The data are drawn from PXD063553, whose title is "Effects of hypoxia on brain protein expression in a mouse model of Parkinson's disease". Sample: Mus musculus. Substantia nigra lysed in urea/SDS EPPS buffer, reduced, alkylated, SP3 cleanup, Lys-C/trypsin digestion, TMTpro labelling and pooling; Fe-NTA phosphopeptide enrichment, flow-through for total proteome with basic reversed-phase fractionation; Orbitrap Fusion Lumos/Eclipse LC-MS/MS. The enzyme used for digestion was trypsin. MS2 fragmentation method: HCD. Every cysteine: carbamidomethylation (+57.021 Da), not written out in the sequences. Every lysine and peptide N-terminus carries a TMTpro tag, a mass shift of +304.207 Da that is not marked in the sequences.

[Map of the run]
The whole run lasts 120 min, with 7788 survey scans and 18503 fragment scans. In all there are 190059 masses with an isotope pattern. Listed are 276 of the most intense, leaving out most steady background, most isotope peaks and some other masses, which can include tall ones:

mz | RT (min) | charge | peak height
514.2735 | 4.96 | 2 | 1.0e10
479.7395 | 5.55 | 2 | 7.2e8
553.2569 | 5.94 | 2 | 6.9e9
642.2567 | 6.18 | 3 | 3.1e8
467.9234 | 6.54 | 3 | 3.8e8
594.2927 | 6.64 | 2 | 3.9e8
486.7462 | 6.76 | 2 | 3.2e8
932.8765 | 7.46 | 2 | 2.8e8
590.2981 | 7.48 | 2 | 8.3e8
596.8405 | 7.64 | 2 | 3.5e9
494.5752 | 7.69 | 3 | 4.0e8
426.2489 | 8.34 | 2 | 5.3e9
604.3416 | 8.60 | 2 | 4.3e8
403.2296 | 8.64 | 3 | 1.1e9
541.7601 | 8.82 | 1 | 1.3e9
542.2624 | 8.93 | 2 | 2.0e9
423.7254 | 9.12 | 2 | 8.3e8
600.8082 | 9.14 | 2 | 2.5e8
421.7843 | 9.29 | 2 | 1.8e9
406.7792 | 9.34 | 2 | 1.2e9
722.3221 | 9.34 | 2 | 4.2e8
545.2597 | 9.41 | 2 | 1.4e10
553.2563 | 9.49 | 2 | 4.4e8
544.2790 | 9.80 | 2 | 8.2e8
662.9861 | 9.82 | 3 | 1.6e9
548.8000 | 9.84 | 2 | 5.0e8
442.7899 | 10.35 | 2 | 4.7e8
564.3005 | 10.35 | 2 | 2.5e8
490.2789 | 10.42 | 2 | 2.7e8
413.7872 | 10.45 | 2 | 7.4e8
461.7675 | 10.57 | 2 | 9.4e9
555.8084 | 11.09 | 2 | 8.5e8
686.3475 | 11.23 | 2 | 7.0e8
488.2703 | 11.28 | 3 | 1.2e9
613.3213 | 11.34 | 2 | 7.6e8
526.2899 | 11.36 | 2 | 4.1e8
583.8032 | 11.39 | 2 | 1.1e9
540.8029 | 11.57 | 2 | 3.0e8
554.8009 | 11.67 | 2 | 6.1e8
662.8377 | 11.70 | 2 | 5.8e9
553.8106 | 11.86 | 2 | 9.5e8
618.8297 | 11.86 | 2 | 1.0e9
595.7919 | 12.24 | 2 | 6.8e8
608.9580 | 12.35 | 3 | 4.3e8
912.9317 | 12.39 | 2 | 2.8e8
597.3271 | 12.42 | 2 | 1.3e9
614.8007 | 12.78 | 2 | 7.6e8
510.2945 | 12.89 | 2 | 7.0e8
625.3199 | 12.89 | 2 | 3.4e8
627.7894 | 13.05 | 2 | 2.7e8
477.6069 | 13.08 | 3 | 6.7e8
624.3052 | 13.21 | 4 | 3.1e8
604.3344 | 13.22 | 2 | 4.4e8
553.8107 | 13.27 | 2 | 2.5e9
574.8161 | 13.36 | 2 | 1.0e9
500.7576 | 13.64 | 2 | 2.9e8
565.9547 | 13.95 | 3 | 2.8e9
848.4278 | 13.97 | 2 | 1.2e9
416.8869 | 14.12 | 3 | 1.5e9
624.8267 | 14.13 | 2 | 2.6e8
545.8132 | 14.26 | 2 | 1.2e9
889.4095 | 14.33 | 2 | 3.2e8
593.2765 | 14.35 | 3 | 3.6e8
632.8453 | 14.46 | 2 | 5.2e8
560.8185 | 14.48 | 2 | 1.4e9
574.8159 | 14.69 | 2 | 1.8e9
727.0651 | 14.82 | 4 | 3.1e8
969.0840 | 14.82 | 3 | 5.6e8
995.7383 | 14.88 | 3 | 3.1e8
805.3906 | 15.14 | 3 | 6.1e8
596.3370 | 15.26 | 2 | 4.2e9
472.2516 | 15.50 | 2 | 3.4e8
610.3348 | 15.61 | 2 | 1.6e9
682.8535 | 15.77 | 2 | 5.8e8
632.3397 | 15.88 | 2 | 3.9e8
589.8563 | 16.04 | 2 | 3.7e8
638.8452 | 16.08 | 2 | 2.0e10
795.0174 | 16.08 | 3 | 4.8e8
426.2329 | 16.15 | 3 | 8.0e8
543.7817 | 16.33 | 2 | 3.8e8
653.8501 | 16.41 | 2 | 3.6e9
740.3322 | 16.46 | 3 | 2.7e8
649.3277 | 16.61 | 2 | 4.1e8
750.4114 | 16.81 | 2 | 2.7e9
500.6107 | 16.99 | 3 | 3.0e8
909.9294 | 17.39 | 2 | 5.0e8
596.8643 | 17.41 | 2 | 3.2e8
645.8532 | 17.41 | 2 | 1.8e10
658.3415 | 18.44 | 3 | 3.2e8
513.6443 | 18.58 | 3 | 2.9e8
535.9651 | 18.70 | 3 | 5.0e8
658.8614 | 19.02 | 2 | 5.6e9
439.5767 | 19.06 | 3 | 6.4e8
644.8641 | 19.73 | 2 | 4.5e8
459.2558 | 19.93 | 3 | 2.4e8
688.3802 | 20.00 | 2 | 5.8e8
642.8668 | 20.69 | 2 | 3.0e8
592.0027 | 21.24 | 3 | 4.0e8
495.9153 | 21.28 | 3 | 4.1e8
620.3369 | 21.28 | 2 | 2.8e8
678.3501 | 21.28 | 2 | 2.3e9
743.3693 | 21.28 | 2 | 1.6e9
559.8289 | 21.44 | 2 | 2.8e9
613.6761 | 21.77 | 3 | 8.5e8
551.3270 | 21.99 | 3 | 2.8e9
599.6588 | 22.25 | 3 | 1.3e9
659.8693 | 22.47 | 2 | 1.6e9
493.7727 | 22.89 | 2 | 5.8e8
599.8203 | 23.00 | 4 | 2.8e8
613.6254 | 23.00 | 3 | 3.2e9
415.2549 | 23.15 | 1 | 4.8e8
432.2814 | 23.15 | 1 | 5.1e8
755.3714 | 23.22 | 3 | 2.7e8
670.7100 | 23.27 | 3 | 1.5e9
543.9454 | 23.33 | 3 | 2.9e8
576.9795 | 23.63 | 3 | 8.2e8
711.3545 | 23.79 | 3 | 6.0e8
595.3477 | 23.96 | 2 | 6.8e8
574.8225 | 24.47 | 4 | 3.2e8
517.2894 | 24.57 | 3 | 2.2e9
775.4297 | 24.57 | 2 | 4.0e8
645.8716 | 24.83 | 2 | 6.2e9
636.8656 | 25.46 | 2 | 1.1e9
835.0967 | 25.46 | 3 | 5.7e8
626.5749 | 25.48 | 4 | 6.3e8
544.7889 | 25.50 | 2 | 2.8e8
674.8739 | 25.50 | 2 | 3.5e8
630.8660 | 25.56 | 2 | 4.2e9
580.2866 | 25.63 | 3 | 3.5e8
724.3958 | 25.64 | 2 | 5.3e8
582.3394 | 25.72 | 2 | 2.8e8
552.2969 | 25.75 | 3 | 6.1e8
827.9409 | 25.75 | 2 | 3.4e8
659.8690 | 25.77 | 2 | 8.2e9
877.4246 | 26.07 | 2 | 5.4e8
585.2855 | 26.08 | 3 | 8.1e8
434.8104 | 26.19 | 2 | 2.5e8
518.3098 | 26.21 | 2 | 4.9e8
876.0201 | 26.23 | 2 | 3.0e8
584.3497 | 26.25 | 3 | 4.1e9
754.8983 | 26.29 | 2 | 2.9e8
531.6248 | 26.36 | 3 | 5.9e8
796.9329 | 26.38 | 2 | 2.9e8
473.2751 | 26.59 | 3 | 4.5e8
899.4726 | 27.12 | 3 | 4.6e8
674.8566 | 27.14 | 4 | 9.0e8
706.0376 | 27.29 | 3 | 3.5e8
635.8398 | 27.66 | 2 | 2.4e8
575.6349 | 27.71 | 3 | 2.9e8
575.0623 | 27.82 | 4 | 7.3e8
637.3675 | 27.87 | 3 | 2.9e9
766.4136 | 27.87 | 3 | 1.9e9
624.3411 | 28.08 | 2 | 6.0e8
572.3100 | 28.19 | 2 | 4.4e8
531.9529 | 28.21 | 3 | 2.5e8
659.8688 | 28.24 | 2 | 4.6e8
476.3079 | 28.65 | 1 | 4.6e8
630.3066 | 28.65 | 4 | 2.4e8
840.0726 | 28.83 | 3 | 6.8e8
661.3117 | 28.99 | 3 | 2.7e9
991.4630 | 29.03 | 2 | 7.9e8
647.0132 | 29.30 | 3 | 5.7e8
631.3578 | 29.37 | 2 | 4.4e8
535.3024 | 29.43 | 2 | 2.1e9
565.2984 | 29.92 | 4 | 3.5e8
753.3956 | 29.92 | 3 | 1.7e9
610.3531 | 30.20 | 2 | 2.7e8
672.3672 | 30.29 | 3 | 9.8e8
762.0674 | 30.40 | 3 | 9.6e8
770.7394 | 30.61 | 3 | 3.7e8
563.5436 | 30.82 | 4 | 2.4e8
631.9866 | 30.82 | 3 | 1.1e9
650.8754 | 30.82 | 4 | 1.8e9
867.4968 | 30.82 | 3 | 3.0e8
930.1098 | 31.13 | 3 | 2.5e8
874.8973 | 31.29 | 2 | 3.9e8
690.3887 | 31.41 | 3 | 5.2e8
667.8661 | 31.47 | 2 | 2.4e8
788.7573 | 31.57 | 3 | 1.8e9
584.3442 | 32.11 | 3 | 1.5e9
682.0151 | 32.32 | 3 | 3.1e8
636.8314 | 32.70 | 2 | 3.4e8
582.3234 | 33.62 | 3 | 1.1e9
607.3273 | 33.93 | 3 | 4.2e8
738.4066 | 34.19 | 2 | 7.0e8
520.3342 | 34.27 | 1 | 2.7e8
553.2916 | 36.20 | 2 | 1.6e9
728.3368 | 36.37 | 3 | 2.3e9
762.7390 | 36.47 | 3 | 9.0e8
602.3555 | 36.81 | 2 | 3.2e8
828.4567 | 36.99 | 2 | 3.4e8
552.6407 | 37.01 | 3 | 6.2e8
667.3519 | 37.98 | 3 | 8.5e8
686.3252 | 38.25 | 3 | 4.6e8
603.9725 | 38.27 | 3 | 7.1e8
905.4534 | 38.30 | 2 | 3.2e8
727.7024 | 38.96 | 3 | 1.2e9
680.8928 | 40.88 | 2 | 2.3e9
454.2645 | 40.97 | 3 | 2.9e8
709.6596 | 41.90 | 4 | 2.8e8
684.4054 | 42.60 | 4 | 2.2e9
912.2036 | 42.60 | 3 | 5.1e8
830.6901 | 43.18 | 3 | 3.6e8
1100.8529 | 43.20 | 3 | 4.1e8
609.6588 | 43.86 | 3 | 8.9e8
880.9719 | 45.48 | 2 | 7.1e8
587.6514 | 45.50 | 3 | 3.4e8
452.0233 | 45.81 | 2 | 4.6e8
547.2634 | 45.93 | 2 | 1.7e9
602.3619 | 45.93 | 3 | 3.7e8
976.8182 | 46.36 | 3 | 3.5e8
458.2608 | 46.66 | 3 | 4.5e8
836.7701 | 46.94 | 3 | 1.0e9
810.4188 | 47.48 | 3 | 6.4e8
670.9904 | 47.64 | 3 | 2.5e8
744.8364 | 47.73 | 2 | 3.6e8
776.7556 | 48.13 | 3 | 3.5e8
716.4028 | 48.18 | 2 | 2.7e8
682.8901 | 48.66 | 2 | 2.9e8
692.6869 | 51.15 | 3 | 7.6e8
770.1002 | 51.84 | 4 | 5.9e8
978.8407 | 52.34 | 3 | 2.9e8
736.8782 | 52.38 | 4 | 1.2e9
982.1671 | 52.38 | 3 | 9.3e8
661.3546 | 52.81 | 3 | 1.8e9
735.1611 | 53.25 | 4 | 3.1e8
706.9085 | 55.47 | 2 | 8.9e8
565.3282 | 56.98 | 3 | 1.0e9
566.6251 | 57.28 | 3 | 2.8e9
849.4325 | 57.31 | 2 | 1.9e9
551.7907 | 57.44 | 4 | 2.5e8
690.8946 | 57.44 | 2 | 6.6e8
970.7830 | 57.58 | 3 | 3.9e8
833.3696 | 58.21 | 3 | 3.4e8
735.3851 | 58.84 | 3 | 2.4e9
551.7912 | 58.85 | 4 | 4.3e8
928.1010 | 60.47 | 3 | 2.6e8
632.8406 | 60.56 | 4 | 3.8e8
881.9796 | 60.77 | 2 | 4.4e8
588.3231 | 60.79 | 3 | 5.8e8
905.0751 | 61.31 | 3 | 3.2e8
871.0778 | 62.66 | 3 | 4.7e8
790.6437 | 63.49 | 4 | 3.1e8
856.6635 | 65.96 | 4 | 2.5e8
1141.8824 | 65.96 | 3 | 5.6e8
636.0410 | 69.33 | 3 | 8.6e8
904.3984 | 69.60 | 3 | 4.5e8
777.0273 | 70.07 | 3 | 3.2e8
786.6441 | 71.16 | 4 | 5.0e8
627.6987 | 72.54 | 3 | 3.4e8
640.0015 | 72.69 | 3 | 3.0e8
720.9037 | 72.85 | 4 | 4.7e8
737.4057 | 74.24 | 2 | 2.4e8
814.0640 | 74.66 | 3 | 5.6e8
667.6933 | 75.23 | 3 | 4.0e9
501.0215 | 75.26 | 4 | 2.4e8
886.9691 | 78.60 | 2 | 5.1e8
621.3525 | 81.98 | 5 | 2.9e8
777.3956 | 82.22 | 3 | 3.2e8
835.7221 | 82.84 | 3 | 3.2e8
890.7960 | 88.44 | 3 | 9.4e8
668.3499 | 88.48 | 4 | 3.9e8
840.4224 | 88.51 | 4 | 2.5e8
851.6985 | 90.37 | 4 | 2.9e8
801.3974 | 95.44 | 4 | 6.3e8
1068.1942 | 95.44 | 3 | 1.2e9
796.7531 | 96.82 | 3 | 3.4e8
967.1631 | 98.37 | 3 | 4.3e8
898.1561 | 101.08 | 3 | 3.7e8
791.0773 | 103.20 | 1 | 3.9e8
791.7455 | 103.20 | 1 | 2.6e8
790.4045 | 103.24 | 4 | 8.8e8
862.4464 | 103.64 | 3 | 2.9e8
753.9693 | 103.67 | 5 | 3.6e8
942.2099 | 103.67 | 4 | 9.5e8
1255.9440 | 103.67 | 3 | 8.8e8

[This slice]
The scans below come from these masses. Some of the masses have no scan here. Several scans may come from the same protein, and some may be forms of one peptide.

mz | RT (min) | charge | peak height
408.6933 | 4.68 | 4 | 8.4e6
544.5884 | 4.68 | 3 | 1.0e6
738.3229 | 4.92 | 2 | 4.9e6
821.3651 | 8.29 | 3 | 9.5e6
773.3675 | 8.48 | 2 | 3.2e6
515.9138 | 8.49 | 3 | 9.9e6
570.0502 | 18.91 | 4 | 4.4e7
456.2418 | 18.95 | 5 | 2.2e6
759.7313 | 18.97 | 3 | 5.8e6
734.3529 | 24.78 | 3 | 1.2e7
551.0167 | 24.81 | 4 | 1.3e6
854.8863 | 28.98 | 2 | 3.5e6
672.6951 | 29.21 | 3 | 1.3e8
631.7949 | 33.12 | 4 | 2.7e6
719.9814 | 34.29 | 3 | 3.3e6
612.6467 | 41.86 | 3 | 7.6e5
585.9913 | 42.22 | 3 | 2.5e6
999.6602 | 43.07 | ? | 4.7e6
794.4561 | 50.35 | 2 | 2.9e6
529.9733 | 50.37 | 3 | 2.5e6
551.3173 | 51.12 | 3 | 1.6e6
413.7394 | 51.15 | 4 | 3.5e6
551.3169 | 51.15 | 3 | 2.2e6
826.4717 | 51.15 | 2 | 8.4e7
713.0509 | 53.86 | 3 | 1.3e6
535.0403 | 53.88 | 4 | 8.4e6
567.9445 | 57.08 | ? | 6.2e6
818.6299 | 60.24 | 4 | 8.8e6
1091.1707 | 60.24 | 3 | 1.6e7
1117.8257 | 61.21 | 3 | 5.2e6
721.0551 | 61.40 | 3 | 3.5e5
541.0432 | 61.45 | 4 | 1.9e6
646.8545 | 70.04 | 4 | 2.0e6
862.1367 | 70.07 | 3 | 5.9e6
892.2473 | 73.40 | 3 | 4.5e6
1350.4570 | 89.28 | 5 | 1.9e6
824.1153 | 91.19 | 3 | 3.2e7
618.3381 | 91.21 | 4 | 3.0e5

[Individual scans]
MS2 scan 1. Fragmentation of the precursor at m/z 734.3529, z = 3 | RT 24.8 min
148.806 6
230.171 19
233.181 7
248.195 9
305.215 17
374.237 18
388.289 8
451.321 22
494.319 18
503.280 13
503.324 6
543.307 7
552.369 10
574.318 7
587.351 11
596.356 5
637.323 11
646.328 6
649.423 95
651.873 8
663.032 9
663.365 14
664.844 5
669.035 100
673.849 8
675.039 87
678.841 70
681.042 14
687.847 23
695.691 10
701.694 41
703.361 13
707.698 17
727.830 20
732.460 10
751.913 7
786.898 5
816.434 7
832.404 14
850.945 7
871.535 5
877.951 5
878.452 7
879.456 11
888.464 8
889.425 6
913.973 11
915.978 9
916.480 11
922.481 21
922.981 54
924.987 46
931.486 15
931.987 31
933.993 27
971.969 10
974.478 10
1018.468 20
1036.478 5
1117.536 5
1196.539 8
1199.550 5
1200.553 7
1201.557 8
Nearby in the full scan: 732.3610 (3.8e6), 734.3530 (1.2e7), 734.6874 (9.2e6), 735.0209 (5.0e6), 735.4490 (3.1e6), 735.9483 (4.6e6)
Best match: S(+79.97)EAEEGEVRT(+79.97)PTK
ID confidence: very high
Runners-up: none in contention
Peak identities: 305.215: tag ion, 451.321: y1, 494.319: y6-H3PO4^2, 503.280: b2-H3PO4, 543.307: y6^2, 552.369: y2, 574.318: b3-H3PO4, 587.351: y8-H3PO4^2, 637.323: b9-H3PO4^2, 649.423: y3, 651.873: y9-H3PO4^2, 701.694: prec-H3PO4^3, 703.361: b4-H3PO4, 727.830: b10-H3PO4^2, 732.460: y4-H3PO4, 751.913: y11-H3PO4^2, 816.434: y12-H3PO4^2, 832.404: b5-H3PO4, 889.425: b6-H3PO4, 1018.468: b7-H3PO4, 1117.536: b8-H3PO4

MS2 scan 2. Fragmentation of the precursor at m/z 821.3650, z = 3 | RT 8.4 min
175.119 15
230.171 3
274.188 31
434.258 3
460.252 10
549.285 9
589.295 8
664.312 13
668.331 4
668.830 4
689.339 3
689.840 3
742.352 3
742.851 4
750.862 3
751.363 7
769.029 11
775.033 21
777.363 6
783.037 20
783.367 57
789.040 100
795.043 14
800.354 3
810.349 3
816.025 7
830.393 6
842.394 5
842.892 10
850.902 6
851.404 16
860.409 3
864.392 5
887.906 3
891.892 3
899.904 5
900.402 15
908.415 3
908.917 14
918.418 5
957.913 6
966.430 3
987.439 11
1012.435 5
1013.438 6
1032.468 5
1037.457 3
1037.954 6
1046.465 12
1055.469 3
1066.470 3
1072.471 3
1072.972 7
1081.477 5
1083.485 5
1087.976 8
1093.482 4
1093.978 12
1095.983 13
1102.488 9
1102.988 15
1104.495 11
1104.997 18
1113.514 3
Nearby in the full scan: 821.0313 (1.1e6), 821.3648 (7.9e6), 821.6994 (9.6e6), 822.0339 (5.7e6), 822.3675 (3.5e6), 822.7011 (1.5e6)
Best match: EDDAESGGRRS(+79.97)EAEEGEVR
ID confidence: high
Runners-up: EDDAES(+79.97)GGRRSEAEEGEVR (very low)
Too few site-determining ions to place the modification firmly.
Peak identities, assuming the first: 175.119: y1, 274.188: y2, 434.258: b1, 460.252: y4, 549.285: b2, 589.295: y5, 664.312: b3, 689.339: b10^2, 689.840: b10^2 isotope, 750.862: y14-H3PO4^2, 850.902: y16-H3PO4^2, 864.392: b5, 900.402: y8-H2O, 908.415: y17-H3PO4^2, 918.418: y8, 987.439: y9-H3PO4

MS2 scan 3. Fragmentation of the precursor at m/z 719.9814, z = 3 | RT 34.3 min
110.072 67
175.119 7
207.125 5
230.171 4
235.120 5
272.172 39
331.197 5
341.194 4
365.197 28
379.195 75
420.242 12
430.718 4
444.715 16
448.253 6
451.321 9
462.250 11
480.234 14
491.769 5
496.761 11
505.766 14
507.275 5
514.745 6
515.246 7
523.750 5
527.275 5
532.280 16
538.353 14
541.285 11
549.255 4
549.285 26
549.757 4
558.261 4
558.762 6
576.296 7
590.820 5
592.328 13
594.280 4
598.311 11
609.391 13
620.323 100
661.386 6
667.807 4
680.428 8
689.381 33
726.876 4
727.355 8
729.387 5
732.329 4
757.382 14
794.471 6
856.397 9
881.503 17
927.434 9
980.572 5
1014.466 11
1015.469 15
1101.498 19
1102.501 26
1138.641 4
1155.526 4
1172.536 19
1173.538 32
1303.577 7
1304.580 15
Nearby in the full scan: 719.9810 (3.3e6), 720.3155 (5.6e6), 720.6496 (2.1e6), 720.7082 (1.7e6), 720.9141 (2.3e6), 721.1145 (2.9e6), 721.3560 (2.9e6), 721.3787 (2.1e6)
Best match: DEAHMASSAEEAWS(+79.97)PR
ID confidence: very high
Runners-up: none in contention
Peak identities: 110.072: immonium H, 175.119: y1, 272.172: y2, 341.194: y3-H3PO4, 379.195: b4^2, 420.242: b1, 444.715: b5^2, 480.234: b6^2, 514.745: b7-H2O^2, 515.246: b7-H2O^2 isotope, 523.750: b7^2, 527.275: y4-H3PO4, 549.285: b2, 558.261: b8-H2O^2, 558.762: b8-H2O^2 isotope, 592.328: a3, 598.311: y5-H3PO4, 620.323: b3, 727.355: y6-H3PO4, 729.387: a4, 757.382: b4, 856.397: y7-H3PO4, 927.434: y8-H3PO4, 1014.466: y9-H3PO4, 1101.498: y10-H3PO4, 1102.501: y10-H3PO4 isotope, 1172.536: y11-H3PO4, 1303.577: y12-H3PO4

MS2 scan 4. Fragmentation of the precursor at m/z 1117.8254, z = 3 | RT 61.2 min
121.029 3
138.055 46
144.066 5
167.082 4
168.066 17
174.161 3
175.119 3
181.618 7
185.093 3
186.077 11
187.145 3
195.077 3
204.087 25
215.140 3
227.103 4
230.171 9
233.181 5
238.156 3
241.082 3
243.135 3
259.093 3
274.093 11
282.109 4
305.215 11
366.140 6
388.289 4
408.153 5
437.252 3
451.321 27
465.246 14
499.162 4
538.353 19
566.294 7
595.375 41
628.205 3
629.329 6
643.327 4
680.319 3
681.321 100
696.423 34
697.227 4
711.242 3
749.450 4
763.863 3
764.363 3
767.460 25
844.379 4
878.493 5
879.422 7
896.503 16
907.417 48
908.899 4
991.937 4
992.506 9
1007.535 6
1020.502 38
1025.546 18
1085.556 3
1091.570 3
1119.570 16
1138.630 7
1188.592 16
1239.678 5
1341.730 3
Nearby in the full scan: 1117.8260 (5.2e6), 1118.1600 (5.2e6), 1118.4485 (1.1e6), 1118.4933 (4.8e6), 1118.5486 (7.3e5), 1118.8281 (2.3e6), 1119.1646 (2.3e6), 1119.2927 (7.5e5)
Best match: CTDPELVS(+79.97)PDS(+79.97)GCETTLEEATGSK
ID confidence: moderate
Runners-up: CTDPELVS(+79.97)PDSGCET(+79.97)TLEEATGSK (very low)
Too few site-determining ions to place the modification firmly.
Peak identities, assuming the first: 187.145: int(TL-CO), 215.140: int(TL), 227.103: int(PE), 241.082: int(EE-H2O), 243.135: int(EL), 259.093: int(EE), 305.215: tag ion, 437.252: a1, 451.321: y1, 465.246: b1, 538.353: y2, 566.294: b2, 595.375: y3, 681.321: b3, 696.423: y4, 749.450: y5-H2O, 767.460: y5, 878.493: y6-H2O, 879.422: a5, 896.503: y6, 907.417: b5, 992.506: a6, 1007.535: y7-H2O, 1020.502: b6, 1025.546: y7, 1091.570: a7, 1119.570: b7, 1138.630: y8, 1188.592: b8-H3PO4, 1239.678: y9

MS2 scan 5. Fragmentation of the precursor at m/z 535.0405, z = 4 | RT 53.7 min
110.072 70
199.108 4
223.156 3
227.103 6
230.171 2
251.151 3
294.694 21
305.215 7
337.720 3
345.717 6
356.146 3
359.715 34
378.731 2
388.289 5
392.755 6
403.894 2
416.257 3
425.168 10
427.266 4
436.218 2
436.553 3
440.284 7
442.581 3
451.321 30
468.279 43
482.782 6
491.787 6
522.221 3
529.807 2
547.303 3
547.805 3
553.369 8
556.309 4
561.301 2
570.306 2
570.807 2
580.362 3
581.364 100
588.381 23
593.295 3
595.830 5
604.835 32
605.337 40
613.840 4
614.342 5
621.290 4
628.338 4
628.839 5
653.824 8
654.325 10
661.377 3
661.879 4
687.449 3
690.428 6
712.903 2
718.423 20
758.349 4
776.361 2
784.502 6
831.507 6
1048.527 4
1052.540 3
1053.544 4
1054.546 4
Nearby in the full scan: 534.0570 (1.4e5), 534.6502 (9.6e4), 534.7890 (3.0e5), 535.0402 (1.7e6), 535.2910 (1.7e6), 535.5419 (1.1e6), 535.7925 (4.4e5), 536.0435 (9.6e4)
Best match: YIHLPEES(+79.97)PVHK
ID confidence: very high
Runners-up: none in contention
Peak identities: 110.072: immonium H, 199.108: int(PE-CO), 223.156: int(IH-CO), 227.103: int(PE), 251.151: int(IH), 294.694: y2^2, 305.215: tag ion, 356.146: int(PEE), 359.715: b3^2, 392.755: y4^2, 416.257: b4^2, 427.266: y5-H3PO4^2, 436.218: y8^3, 436.553: y8^3 isotope, 440.284: a1, 451.321: y1, 468.279: b1, 491.787: y6-H3PO4^2, 553.369: a2, 556.309: y7-H3PO4^2, 581.364: b2, 588.381: y2, 604.835: y8-H3PO4^2, 605.337: y8-H3PO4^2 isotope, 628.338: b8-H3PO4^2, 628.839: b8-H3PO4^2 isotope, 653.824: y8^2, 654.325: y8^2 isotope, 661.377: y9-H3PO4^2, 661.879: y9-H3PO4^2 isotope, 687.449: y3, 690.428: a3, 718.423: b3, 784.502: y4, 831.507: b4

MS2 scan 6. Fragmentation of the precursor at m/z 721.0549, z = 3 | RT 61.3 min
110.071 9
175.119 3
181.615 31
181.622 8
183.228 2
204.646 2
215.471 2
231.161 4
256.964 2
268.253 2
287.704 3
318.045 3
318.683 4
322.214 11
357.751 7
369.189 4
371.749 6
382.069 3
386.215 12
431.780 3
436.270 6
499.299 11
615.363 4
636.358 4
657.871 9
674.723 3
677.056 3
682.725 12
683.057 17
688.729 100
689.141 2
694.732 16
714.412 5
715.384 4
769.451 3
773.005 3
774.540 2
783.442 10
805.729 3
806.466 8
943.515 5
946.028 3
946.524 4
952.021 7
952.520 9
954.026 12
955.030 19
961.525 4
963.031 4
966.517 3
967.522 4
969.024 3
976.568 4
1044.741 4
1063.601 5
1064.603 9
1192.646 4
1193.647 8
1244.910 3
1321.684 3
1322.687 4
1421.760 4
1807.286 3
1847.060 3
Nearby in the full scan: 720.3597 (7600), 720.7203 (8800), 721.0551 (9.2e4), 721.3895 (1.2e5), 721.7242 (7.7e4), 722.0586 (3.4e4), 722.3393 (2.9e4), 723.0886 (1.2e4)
Best match: RLS(+79.97)VEESGLGLHLGPGR
ID confidence: very high
Runners-up: none in contention
Peak identities: 110.071: immonium H, 175.119: y1, 231.161: b1^2, 287.704: b2^2, 318.683: y6^2, 322.214: b3-H3PO4^2, 369.189: y4-NH3, 371.749: b4-H3PO4^2, 386.215: y4, 436.270: b5-H3PO4^2, 499.299: y5, 636.358: y6, 657.871: b10-H3PO4^2, 714.412: b11-H3PO4^2, 715.384: prec-NH3^3, 806.466: y8, 976.568: y10, 1063.601: y11, 1192.646: y12, 1321.684: y13, 1322.687: y13 isotope

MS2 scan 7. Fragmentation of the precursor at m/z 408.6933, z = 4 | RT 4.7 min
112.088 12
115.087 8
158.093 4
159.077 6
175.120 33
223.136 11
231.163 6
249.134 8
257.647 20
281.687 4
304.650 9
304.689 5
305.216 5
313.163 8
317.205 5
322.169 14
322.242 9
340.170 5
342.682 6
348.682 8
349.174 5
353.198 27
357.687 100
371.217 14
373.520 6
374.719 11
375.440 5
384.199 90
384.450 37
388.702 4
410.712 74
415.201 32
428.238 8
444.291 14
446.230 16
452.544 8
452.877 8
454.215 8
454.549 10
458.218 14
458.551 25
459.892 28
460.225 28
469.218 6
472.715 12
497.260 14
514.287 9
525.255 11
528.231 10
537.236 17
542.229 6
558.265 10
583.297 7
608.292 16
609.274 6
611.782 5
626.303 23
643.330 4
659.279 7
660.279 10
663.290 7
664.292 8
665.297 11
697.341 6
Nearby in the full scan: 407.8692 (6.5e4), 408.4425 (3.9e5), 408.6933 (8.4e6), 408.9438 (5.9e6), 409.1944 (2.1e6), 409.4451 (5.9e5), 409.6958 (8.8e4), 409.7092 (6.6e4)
Best match: REDDAES(+79.97)GGRR
ID confidence: very high
Runners-up: none in contention
Peak identities: 112.088: immonium R-NH3, 158.093: y1-NH3, 175.120: y1, 223.136: y4^2, 231.163: b1^2, 257.647: y5-H3PO4^2, 305.216: tag ion, 322.169: y6-H3PO4^2, 353.198: b3^2, 357.687: y7-H3PO4^2, 371.217: y3-NH3, 384.199: prec-H3PO4^4, 384.450: prec-H3PO4^4 isotope, 410.712: b4^2, 415.201: y8-H3PO4^2, 428.238: y4-NH3, 446.230: b5^2, 472.715: y9-H3PO4^2, 514.287: y5-H3PO4, 537.236: y10-H3PO4^2, 643.330: y6-H3PO4

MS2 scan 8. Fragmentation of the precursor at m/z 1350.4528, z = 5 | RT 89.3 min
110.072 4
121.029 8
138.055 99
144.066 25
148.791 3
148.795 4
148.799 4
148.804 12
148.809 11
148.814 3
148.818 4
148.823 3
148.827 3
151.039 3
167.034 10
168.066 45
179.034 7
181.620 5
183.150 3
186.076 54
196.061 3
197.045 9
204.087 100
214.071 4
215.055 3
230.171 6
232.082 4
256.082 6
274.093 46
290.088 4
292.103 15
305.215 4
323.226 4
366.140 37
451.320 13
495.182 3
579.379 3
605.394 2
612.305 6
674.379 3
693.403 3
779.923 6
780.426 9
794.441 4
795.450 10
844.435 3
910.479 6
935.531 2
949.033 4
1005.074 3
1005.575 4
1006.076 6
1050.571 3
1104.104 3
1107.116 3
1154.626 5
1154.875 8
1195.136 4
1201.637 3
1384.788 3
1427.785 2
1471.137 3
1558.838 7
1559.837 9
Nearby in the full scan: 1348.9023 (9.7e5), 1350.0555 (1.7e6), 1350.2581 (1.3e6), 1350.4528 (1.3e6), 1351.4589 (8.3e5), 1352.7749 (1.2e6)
Best match: not identified

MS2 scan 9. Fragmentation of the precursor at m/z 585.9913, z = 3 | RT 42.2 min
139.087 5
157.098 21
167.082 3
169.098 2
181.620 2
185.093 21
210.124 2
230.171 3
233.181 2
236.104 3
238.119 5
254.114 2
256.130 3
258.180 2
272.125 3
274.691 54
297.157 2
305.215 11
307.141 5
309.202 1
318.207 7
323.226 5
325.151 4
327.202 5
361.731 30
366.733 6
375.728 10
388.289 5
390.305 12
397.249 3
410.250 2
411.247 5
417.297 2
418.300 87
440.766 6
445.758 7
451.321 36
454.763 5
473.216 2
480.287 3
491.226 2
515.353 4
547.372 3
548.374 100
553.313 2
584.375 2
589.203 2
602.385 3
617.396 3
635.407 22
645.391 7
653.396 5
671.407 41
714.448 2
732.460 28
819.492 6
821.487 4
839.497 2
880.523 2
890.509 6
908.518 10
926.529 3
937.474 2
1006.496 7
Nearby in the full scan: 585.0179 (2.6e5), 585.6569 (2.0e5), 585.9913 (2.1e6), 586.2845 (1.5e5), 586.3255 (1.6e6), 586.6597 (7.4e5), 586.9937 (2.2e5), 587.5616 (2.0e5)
Best match: LPSS(+79.97)PASPSPK
ID confidence: very high
Runners-up: none in contention
Peak identities: 157.098: int(PS-CO), 167.082: int(PS-H2O), 169.098: int(PA), 185.093: int(PS), 238.119: int(PAS-H2O), 254.114: int(SPS-H2O), 256.130: int(PAS), 272.125: int(SPS), 274.691: y2^2, 305.215: tag ion, 309.202: y3-H2O^2, 318.207: y3^2, 366.733: y4^2, 390.305: a1, 410.250: y5^2, 418.300: b1, 451.321: y1, 515.353: b2, 548.374: y2, 584.375: b3-H2O, 602.385: b3, 617.396: y3-H2O, 635.407: y3, 671.407: b4-H3PO4, 714.448: y4-H2O, 732.460: y4, 819.492: y5, 839.497: b6-H3PO4, 926.529: b7-H3PO4, 937.474: b6, 1006.496: b7-H2O

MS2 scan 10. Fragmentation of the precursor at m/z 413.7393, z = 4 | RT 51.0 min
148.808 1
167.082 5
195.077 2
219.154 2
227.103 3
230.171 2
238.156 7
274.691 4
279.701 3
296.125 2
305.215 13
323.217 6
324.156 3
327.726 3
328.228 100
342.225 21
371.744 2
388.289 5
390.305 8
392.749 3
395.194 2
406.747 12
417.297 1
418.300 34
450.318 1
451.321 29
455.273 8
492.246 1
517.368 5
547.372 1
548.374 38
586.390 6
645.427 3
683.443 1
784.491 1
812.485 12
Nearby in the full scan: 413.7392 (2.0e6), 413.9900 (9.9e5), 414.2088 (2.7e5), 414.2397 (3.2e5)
Best match: LVS(+79.97)PEPPPK
ID confidence: very high
Runners-up: none in contention
Peak identities: 227.103: int(PE), 274.691: y2^2, 305.215: tag ion, 323.217: y3^2, 324.156: int(PEP), 371.744: y4^2, 390.305: a1, 418.300: b1, 451.321: y1, 517.368: b2, 548.374: y2, 586.390: b3-H3PO4, 645.427: y3, 683.443: b4-H3PO4, 812.485: b5-H3PO4

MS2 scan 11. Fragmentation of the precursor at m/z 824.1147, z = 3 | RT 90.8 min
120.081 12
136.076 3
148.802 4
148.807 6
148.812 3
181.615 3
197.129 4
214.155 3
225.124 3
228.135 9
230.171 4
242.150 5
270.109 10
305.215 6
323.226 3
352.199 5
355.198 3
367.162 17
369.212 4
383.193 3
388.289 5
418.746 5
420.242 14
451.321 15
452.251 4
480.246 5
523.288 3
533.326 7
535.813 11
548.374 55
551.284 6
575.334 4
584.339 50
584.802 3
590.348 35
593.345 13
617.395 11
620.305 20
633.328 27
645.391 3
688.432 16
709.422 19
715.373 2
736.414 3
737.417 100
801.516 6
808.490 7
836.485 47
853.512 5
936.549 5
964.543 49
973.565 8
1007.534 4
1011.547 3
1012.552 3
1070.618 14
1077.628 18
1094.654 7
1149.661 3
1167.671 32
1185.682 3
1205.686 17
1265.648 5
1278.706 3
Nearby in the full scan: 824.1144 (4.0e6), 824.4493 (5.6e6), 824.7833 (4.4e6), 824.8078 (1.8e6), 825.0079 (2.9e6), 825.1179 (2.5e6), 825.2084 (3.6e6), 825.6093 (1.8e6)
Best match: DLGFVQLQPPGDLAS(+79.97)PK
ID confidence: very high
Runners-up: none in contention
Peak identities: 120.081: immonium F, 214.155: int(QL-CO), 228.135: int(VQ), 242.150: int(QL), 270.109: int(PGD), 305.215: tag ion, 367.162: int(PPGD), 383.193: int(PGDL), 420.242: b1, 451.321: y1, 480.246: int(PPGDL), 533.326: b2, 535.813: y8-H3PO4^2, 548.374: y2, 551.284: int(PPGDLA), 584.339: y9-H3PO4^2, 584.802: y8^2, 590.348: b3, 617.395: y3-H3PO4, 633.328: y9^2, 688.432: y4-H3PO4, 709.422: a4, 715.373: y3, 737.417: b4, 801.516: y5-H3PO4, 808.490: a5, 836.485: b5, 936.549: a6, 964.543: b6, 973.565: y7-H3PO4, 1070.618: y8-H3PO4, 1077.628: b7, 1167.671: y9-H3PO4, 1205.686: b8, 1265.648: y9

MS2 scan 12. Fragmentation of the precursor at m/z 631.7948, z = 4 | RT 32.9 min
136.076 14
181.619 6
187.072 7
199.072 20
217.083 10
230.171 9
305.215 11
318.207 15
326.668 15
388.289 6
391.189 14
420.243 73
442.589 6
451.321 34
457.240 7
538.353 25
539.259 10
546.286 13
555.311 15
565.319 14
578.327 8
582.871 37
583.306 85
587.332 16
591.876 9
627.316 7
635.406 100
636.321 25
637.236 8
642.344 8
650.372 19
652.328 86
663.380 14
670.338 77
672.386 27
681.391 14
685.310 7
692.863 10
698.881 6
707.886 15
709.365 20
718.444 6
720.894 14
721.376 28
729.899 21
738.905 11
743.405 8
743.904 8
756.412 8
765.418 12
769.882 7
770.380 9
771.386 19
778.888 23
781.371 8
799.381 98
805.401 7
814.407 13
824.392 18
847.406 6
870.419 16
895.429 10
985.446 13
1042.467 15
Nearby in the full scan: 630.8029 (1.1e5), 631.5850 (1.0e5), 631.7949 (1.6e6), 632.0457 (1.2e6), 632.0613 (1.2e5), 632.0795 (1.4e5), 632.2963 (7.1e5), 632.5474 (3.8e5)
Best match: DYSEADGLS(+79.97)ERTT(+79.97)PSK
ID confidence: low
Runners-up: DYSEADGLSERT(+79.97)T(+79.97)PSK (very low); DYSEADGLS(+79.97)ERT(+79.97)TPSK (very low)
Too few site-determining ions to place the modification firmly.
Peak identities, assuming the first: 136.076: immonium Y, 187.072: int(AD), 199.072: int(SE-H2O), 217.083: int(SE), 305.215: tag ion, 318.207: y3^2, 420.243: b1, 451.321: y1, 538.353: y2, 555.311: a2, 583.306: b2, 635.406: y3, 636.321: y8-H3PO4^2, 642.344: a3, 652.328: b3-H2O, 670.338: b3, 685.310: y8^2, 692.863: y9-H3PO4^2, 718.444: y4-H3PO4, 721.376: y10-H3PO4^2, 771.386: a4, 778.888: y11-H3PO4^2, 781.371: b4-H2O, 799.381: b4, 814.407: y12-H3PO4^2, 870.419: b5, 985.446: b6, 1042.467: b7

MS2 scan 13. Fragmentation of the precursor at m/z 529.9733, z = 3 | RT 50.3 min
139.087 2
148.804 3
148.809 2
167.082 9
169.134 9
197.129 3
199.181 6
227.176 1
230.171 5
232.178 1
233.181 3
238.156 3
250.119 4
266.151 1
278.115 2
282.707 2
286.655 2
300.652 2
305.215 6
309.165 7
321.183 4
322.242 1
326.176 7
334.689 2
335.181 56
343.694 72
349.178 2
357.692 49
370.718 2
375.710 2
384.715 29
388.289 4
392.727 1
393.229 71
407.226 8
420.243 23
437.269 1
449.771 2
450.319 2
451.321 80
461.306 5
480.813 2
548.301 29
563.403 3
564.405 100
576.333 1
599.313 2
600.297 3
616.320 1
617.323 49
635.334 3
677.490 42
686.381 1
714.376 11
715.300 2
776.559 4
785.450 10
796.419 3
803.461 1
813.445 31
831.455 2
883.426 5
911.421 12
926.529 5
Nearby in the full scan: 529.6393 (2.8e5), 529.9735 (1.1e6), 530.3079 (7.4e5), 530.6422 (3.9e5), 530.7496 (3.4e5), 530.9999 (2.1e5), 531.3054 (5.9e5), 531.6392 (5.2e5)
Best match: DQS(+79.97)PVILK
ID confidence: very high
Runners-up: none in contention
Peak identities: 169.134: int(PV-CO), 197.129: int(PV), 199.181: int(IL-CO), 227.176: int(IL), 282.707: y2^2, 305.215: tag ion, 420.243: b1, 451.321: y1, 548.301: b2, 564.405: y2, 617.323: b3-H3PO4, 677.490: y3, 714.376: b4-H3PO4, 715.300: b3, 776.559: y4, 813.445: b5-H3PO4, 883.426: a5, 911.421: b5, 926.529: b6-H3PO4

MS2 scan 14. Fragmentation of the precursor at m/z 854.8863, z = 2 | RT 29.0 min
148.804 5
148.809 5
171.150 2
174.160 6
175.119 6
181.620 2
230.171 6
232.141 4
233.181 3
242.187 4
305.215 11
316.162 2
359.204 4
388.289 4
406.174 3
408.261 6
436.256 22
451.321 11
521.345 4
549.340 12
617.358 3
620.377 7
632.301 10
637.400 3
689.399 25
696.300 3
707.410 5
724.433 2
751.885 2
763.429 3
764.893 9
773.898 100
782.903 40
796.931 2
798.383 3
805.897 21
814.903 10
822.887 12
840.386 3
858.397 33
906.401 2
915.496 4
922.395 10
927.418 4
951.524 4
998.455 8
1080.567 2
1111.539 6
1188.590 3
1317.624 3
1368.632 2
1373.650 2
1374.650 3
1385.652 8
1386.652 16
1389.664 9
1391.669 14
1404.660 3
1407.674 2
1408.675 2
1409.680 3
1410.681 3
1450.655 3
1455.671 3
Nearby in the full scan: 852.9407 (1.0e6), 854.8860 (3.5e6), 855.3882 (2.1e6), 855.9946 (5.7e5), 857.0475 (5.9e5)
Best match: MIAS(+79.97)PEGSETM(+15.99)R
ID confidence: very high
Runners-up: none in contention
Peak identities: 175.119: y1, 305.215: tag ion, 359.204: y3-CH4SO, 406.174: y3-NH3, 408.261: a1, 436.256: b1, 521.345: a2, 549.340: b2, 620.377: b3, 632.301: y6-CH4SO, 689.399: b4-H3PO4, 696.300: y6, 805.897: prec-H3PO4^2, 822.887: prec-CH4SO^2, 858.397: y8-CH4SO, 915.496: b6-H3PO4, 922.395: y8, 1188.590: b9-H3PO4

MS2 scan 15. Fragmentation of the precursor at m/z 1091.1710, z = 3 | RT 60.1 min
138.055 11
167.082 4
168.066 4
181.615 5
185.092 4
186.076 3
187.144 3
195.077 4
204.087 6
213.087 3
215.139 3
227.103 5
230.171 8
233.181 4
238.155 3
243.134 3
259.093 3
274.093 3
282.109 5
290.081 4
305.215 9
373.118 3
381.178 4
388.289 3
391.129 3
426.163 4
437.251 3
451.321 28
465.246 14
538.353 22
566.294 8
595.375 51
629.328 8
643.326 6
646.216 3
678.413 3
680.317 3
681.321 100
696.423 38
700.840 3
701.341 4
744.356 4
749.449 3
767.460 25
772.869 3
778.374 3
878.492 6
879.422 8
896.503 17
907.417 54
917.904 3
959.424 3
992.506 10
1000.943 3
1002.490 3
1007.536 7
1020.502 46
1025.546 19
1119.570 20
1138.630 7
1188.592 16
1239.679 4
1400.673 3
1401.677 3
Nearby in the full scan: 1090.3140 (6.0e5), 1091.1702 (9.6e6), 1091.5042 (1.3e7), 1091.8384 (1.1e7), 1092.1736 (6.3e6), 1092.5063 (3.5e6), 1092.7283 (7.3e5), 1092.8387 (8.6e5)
Best match: CTDPELVS(+79.97)PDSGCETTLEEATGSK
ID confidence: very high
Runners-up: none in contention
Peak identities: 185.092: int(DP-CO), 187.144: int(TL-CO), 213.087: int(DP), 215.139: int(TL), 227.103: int(PE), 243.134: int(EL), 259.093: int(EE), 290.081: int(CE), 305.215: tag ion, 373.118: int(CET-H2O), 391.129: int(CET), 437.251: a1, 451.321: y1, 465.246: b1, 538.353: y2, 566.294: b2, 595.375: y3, 646.216: int(PDSGCE), 678.413: y4-H2O, 681.321: b3, 696.423: y4, 749.449: y5-H2O, 767.460: y5, 778.374: b4, 878.492: y6-H2O, 879.422: a5, 896.503: y6, 907.417: b5, 992.506: a6, 1002.490: b6-H2O, 1007.536: y7-H2O, 1020.502: b6, 1025.546: y7, 1119.570: b7, 1138.630: y8, 1188.592: b8-H3PO4, 1239.679: y9, 1400.673: b10-H3PO4, 1401.677: b10-H3PO4 isotope

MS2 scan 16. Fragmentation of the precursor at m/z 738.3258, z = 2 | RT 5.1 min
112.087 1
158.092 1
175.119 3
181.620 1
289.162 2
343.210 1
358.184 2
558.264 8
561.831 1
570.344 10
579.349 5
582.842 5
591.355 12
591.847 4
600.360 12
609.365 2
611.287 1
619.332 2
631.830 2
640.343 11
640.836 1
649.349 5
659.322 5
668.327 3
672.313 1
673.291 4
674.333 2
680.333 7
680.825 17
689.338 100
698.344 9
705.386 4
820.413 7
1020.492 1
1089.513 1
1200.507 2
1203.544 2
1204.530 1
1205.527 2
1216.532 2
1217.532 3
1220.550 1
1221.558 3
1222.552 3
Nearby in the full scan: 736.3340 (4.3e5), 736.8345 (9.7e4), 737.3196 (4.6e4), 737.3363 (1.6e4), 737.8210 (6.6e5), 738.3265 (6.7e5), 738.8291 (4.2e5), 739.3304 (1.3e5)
Best match: REDDAES(+79.97)GGR
ID confidence: very high
Runners-up: none in contention
Peak identities: 112.087: immonium R-NH3, 158.092: y1-NH3, 175.119: y1, 289.162: y3, 358.184: y4-H3PO4, 558.264: y6-H3PO4, 673.291: y7-H3PO4, 689.338: prec-H3PO4^2, 705.386: b3, 820.413: b4, 1020.492: b6, 1089.513: b7-H3PO4

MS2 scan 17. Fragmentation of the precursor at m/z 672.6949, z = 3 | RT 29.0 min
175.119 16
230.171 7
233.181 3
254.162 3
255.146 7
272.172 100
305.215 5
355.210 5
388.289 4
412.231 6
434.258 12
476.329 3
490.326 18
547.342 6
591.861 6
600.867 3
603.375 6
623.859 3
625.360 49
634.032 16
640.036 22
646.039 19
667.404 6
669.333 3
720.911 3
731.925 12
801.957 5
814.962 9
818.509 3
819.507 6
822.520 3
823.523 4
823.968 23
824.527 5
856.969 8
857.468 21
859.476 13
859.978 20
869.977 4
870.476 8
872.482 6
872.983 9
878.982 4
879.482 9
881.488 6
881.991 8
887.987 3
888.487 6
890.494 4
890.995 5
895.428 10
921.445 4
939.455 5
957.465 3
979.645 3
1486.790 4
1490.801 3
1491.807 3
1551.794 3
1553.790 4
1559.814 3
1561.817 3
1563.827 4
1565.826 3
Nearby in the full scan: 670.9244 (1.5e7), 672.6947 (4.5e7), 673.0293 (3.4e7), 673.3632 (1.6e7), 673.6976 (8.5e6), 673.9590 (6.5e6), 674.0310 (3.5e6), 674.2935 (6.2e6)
Best match: ELKPEQETT(+79.97)PR
ID confidence: very high
Runners-up: none in contention
Peak identities: 175.119: y1, 254.162: y2-H2O, 255.146: y2-NH3, 272.172: y2, 305.215: tag ion, 355.210: y3-H3PO4, 434.258: b1, 490.326: b3^2, 547.342: b2, 603.375: b5^2, 640.036: prec-H3PO4^3, 667.404: b6^2, 731.925: b7^2, 823.968: b9-H3PO4^2, 939.455: y8-H3PO4, 979.645: b3

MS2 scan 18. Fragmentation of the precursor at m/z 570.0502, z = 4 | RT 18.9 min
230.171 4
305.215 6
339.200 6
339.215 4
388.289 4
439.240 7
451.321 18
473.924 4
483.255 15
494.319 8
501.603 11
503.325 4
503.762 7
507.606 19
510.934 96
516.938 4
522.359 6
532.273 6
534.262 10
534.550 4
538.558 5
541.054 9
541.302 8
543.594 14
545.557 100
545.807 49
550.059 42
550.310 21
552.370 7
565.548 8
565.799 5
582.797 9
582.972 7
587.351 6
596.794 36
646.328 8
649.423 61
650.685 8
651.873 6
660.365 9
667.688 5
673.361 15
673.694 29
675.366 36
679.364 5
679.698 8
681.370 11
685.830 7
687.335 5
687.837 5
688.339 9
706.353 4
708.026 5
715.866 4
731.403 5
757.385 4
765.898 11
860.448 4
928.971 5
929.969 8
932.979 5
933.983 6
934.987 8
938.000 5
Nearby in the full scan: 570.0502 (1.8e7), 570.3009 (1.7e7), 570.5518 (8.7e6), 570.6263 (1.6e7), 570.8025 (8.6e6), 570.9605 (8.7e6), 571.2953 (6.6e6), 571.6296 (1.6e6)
Against scan 1, this peptide measures about 76.13 Da heavier. Shared peaks include that scan's y1, y2 and y3.
Best match: RSEAEEGEVRT(+79.97)PTK
ID confidence: very high
Runners-up: none in contention
Peak identities: 305.215: tag ion, 339.200: b3^2, 439.240: b5^2, 451.321: y1, 483.255: b10^3, 494.319: y6-H3PO4^2, 503.762: b6^2, 532.273: b7^2, 543.594: b11^3, 545.557: prec-H3PO4^4, 545.807: prec-H3PO4^4 isotope, 552.370: y2, 565.548: prec-H2O^4, 565.799: prec-NH3^4, 587.351: y8-H3PO4^2, 596.794: b8^2, 646.328: b9^2, 649.423: y3, 651.873: y9-H3PO4^2, 660.365: b3-NH3, 715.866: b10-NH3^2, 731.403: b4-NH3, 765.898: b11-H3PO4^2, 860.448: b5-NH3

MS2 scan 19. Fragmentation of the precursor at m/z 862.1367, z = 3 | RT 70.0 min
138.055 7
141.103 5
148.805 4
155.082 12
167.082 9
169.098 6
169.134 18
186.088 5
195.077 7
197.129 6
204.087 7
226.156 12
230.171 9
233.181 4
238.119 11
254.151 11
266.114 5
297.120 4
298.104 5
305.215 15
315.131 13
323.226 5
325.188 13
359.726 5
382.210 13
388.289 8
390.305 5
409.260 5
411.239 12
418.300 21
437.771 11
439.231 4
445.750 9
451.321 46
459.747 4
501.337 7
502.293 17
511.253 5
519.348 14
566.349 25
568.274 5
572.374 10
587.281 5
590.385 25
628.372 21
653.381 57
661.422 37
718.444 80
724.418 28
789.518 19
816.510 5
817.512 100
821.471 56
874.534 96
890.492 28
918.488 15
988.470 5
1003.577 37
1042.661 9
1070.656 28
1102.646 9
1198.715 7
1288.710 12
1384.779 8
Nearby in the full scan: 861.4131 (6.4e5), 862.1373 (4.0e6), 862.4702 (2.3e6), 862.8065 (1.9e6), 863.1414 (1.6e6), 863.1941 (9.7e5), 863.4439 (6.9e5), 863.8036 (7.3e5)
Best match: LTAAGVGPVQGEVLS(+79.97)PASDK
ID confidence: very high
Runners-up: none in contention
Peak identities: 141.103: int(PA-CO), 155.082: int(GP), 169.098: int(PA), 169.134: int(PV-CO), 186.088: int(QG), 197.129: int(PV), 254.151: int(VGP), 297.120: int(QGE-H2O), 305.215: tag ion, 315.131: int(QGE), 325.188: int(PVQ), 382.210: int(GPVQ), 390.305: a1, 411.239: y5^2, 418.300: b1, 445.750: y6-H3PO4^2, 451.321: y1, 501.337: b2-H2O, 502.293: y7-H3PO4^2, 511.253: int(PVQGE), 519.348: b2, 566.349: y2, 572.374: b3-H2O, 590.385: b3, 653.381: y3, 661.422: b4, 718.444: b5, 724.418: y4, 789.518: a6, 817.512: b6, 821.471: y5, 874.534: b7, 890.492: y6-H3PO4, 988.470: y6, 1003.577: y7-H3PO4, 1042.661: a9, 1070.656: b9, 1102.646: y8-H3PO4, 1198.715: b10, 1288.710: y10-H3PO4, 1384.779: b12

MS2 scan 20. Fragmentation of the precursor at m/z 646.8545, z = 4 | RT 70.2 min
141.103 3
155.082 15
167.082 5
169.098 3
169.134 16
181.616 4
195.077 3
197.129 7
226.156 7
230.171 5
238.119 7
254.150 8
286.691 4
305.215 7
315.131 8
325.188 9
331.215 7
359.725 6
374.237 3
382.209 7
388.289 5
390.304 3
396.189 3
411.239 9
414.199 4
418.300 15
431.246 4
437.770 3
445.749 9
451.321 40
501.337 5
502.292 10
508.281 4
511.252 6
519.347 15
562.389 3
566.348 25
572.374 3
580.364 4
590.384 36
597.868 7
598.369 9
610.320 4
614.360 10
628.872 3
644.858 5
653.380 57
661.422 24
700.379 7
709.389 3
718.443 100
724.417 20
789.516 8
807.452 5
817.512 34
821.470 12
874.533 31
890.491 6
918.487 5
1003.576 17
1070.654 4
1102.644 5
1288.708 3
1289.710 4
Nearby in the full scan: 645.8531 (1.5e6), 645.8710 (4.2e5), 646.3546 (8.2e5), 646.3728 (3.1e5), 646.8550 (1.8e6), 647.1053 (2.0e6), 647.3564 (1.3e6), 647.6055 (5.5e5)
Same neutral mass as scan 19, at another charge and at about the same time. Shared peaks include scan 19's b7, b9, y1, y2, y3, y4, y5 and y5^2.
Best match: LTAAGVGPVQGEVLS(+79.97)PASDK
ID confidence: very high
Runners-up: none in contention
Peak identities: 141.103: int(PA-CO), 155.082: int(GP), 169.098: int(PA), 169.134: int(PV-CO), 197.129: int(PV), 254.150: int(VGP), 305.215: tag ion, 315.131: int(QGE), 325.188: int(PVQ), 382.209: int(GPVQ), 390.304: a1, 411.239: y5^2, 414.199: int(VQGE), 418.300: b1, 445.749: y6-H3PO4^2, 451.321: y1, 501.337: b2-H2O, 502.292: y7-H3PO4^2, 511.252: int(PVQGE), 519.347: b2, 562.389: a3, 566.348: y2, 572.374: b3-H2O, 590.384: b3, 610.320: int(PVQGEV), 644.858: y10-H3PO4^2, 653.380: y3, 661.422: b4, 718.443: b5, 724.417: y4, 789.516: a6, 817.512: b6, 821.470: y5, 874.533: b7, 890.491: y6-H3PO4, 1003.576: y7-H3PO4, 1070.654: b9, 1102.644: y8-H3PO4, 1288.708: y10-H3PO4, 1289.710: y10-H3PO4 isotope

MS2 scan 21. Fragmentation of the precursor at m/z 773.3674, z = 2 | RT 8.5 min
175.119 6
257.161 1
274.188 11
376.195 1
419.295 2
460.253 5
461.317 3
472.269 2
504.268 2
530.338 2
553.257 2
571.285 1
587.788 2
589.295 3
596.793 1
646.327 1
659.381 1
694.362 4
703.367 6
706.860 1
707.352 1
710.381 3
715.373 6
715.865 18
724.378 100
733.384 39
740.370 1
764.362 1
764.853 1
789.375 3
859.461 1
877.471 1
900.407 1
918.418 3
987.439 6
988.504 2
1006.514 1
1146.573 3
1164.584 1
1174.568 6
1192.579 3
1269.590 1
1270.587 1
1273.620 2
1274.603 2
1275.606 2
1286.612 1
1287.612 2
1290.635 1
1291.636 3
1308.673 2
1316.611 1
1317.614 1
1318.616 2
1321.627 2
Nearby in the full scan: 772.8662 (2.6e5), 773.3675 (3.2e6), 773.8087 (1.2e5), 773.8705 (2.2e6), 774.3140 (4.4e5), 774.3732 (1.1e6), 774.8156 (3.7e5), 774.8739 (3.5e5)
Against scan 2, this peptide measures about 916.35 Da lighter. Recurring here: scan 2's y1, y2, y4, y5 and y8.
Best match: RS(+79.97)EAEEGEVR
ID confidence: very high
Runners-up: none in contention
Peak identities: 175.119: y1, 257.161: y2-NH3, 274.188: y2, 460.253: y4, 461.317: b1, 530.338: b2-H3PO4, 571.285: y5-H2O, 587.788: b8-H3PO4^2, 589.295: y5, 659.381: b3-H3PO4, 724.378: prec-H3PO4^2, 764.362: prec-H2O^2, 764.853: prec-NH3^2, 789.375: y7, 859.461: b5-H3PO4, 900.407: y8-H2O, 918.418: y8, 987.439: y9-H3PO4, 988.504: b6-H3PO4, 1174.568: b8-H3PO4

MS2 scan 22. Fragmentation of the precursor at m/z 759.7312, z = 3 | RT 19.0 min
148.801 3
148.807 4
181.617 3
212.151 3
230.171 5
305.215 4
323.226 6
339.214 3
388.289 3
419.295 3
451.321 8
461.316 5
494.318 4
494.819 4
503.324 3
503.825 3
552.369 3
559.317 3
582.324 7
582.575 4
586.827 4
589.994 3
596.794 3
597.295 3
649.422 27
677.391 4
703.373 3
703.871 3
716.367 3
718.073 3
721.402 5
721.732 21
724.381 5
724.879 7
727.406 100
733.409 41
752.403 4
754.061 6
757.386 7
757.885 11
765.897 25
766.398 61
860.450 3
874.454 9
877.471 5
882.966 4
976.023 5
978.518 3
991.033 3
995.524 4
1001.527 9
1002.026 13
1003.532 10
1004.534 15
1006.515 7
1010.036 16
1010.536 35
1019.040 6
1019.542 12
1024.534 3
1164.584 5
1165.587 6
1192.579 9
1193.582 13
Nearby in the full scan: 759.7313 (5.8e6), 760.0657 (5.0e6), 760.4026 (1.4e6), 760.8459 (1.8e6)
Same neutral mass as scan 18, in a different charge state and at about the same time. Shared peaks include that scan's b8^2, y1, y2 and y3.
Best match: RSEAEEGEVRT(+79.97)PTK
ID confidence: very high
Runners-up: none in contention
Peak identities: 305.215: tag ion, 451.321: y1, 461.316: b1, 494.318: y6-H3PO4^2, 494.819: y6-H3PO4^2 isotope, 552.369: y2, 596.794: b8^2, 597.295: b8^2 isotope, 649.422: y3, 677.391: b3, 724.381: b10^2, 724.879: b10^2 isotope, 754.061: prec-NH3^3, 765.897: b11-H3PO4^2, 860.450: b5-NH3, 877.471: b5, 978.518: a6, 1006.515: b6, 1164.584: a8, 1165.587: a8 isotope, 1192.579: b8

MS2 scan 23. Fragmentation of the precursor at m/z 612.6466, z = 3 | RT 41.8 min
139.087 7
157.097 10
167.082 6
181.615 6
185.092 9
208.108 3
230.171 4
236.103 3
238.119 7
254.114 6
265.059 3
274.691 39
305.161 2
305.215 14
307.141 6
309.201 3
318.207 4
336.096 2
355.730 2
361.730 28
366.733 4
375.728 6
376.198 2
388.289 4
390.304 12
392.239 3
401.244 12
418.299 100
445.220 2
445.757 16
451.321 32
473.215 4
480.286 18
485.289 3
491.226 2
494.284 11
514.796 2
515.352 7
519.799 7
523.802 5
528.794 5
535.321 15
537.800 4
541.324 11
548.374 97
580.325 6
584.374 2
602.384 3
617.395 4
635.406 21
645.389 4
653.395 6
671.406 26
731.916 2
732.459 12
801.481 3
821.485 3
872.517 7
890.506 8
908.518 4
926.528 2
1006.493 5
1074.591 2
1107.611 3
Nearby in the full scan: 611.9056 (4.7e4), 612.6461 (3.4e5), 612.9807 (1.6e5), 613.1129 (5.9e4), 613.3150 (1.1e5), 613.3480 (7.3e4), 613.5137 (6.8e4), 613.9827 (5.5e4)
Compared with scan 9, this peptide measures about 79.97 Da heavier. Shared peaks include that scan's b3, y1, y2, y2^2, y3, y3^2, y4 and y4^2.
Best match: LPSS(+79.97)PAS(+79.97)PSPK
ID confidence: very high
Runners-up: none in contention
Peak identities: 157.097: int(PS-CO), 167.082: int(PS-H2O), 185.092: int(PS), 265.059: int(S(+79.97)P), 274.691: y2^2, 305.215: tag ion, 309.201: y3-H2O^2, 318.207: y3^2, 336.096: int(S(+79.97)PA), 366.733: y4^2, 390.304: a1, 401.244: y5-H3PO4^2, 418.299: b1, 451.321: y1, 485.289: y7-H3PO4^2, 515.352: b2, 548.374: y2, 584.374: b3-H2O, 602.384: b3, 617.395: y3-H2O, 635.406: y3, 671.406: b4-H3PO4, 732.459: y4, 801.481: y5-H3PO4, 872.517: y6-H3PO4, 1006.493: b7-H3PO4

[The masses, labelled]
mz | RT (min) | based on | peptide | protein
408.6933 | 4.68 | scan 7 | REDDAES(+79.97)GGRR | Epb41l1
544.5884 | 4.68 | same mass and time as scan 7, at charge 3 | REDDAES(+79.97)GGRR | Epb41l1
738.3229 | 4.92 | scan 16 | REDDAES(+79.97)GGR | Epb41l1
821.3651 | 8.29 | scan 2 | EDDAESGGRRS(+79.97)EAEEGEVR (site uncertain) | Epb41l1
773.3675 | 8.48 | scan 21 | RS(+79.97)EAEEGEVR | Epb41l1
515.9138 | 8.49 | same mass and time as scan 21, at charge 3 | RS(+79.97)EAEEGEVR | Epb41l1
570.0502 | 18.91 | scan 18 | RSEAEEGEVRT(+79.97)PTK | Epb41l1
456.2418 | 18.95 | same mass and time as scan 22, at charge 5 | RSEAEEGEVRT(+79.97)PTK | Epb41l1
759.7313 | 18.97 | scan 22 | RSEAEEGEVRT(+79.97)PTK | Epb41l1
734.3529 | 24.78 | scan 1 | S(+79.97)EAEEGEVRT(+79.97)PTK | Epb41l1
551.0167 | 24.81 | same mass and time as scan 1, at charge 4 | S(+79.97)EAEEGEVRT(+79.97)PTK | Epb41l1
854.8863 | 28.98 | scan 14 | MIAS(+79.97)PEGSETM(+15.99)R | Epb41l1
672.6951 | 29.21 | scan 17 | ELKPEQETT(+79.97)PR | Epb41l1
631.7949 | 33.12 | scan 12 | DYSEADGLS(+79.97)ERTT(+79.97)PSK (site uncertain) | Epb41l1
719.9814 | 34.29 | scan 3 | DEAHMASSAEEAWS(+79.97)PR | Epb41l1
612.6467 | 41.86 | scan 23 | LPSS(+79.97)PAS(+79.97)PSPK | Epb41l1
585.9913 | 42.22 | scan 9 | LPSS(+79.97)PASPSPK | Epb41l1
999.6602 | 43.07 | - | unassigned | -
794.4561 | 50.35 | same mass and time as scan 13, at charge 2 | DQS(+79.97)PVILK | Epb41l1
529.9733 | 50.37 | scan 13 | DQS(+79.97)PVILK | Epb41l1
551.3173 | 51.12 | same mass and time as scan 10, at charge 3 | LVS(+79.97)PEPPPK | Epb41l1
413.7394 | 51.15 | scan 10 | LVS(+79.97)PEPPPK | Epb41l1
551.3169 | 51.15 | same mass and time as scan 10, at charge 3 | LVS(+79.97)PEPPPK | Epb41l1
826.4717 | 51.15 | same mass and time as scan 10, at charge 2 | LVS(+79.97)PEPPPK | Epb41l1
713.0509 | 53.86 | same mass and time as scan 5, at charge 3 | YIHLPEES(+79.97)PVHK | Epb41l1
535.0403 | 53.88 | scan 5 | YIHLPEES(+79.97)PVHK | Epb41l1
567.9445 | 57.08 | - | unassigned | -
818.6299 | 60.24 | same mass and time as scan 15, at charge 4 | CTDPELVS(+79.97)PDSGCETTLEEATGSK | Epb41l1
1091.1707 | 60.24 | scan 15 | CTDPELVS(+79.97)PDSGCETTLEEATGSK | Epb41l1
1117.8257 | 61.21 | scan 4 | CTDPELVS(+79.97)PDS(+79.97)GCETTLEEATGSK (site uncertain) | Epb41l1
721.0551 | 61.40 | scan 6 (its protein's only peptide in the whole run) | RLS(+79.97)VEESGLGLHLGPGR | Sowaha (rests on one peptide)
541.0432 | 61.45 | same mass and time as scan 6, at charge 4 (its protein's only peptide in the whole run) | RLS(+79.97)VEESGLGLHLGPGR | Sowaha (rests on one peptide)
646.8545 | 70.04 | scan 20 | LTAAGVGPVQGEVLS(+79.97)PASDK | Epb41l1
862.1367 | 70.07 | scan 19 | LTAAGVGPVQGEVLS(+79.97)PASDK | Epb41l1
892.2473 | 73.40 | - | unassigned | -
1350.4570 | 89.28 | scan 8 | unassigned | -
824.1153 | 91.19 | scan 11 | DLGFVQLQPPGDLAS(+79.97)PK | Epb41l1
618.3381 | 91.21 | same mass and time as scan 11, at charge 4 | DLGFVQLQPPGDLAS(+79.97)PK | Epb41l1

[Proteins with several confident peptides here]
- Scans 1, 2, 3, 4, 5, 7, 9, 10, 11, 12, 13, 14, 15, 16, 17, 18, 19, 20, 21, 22 and 23: 17 peptides of Erythrocyte membrane protein band 4.1 like 1 (Epb41l1, E9PV14). These scans cover residues 67-82, 376-384, 454-477, 480-490, 537-547, 632-643, 699-718, 814-829, 1008-1027, 1132-1148 and 1175-1198 of its 1556 residues.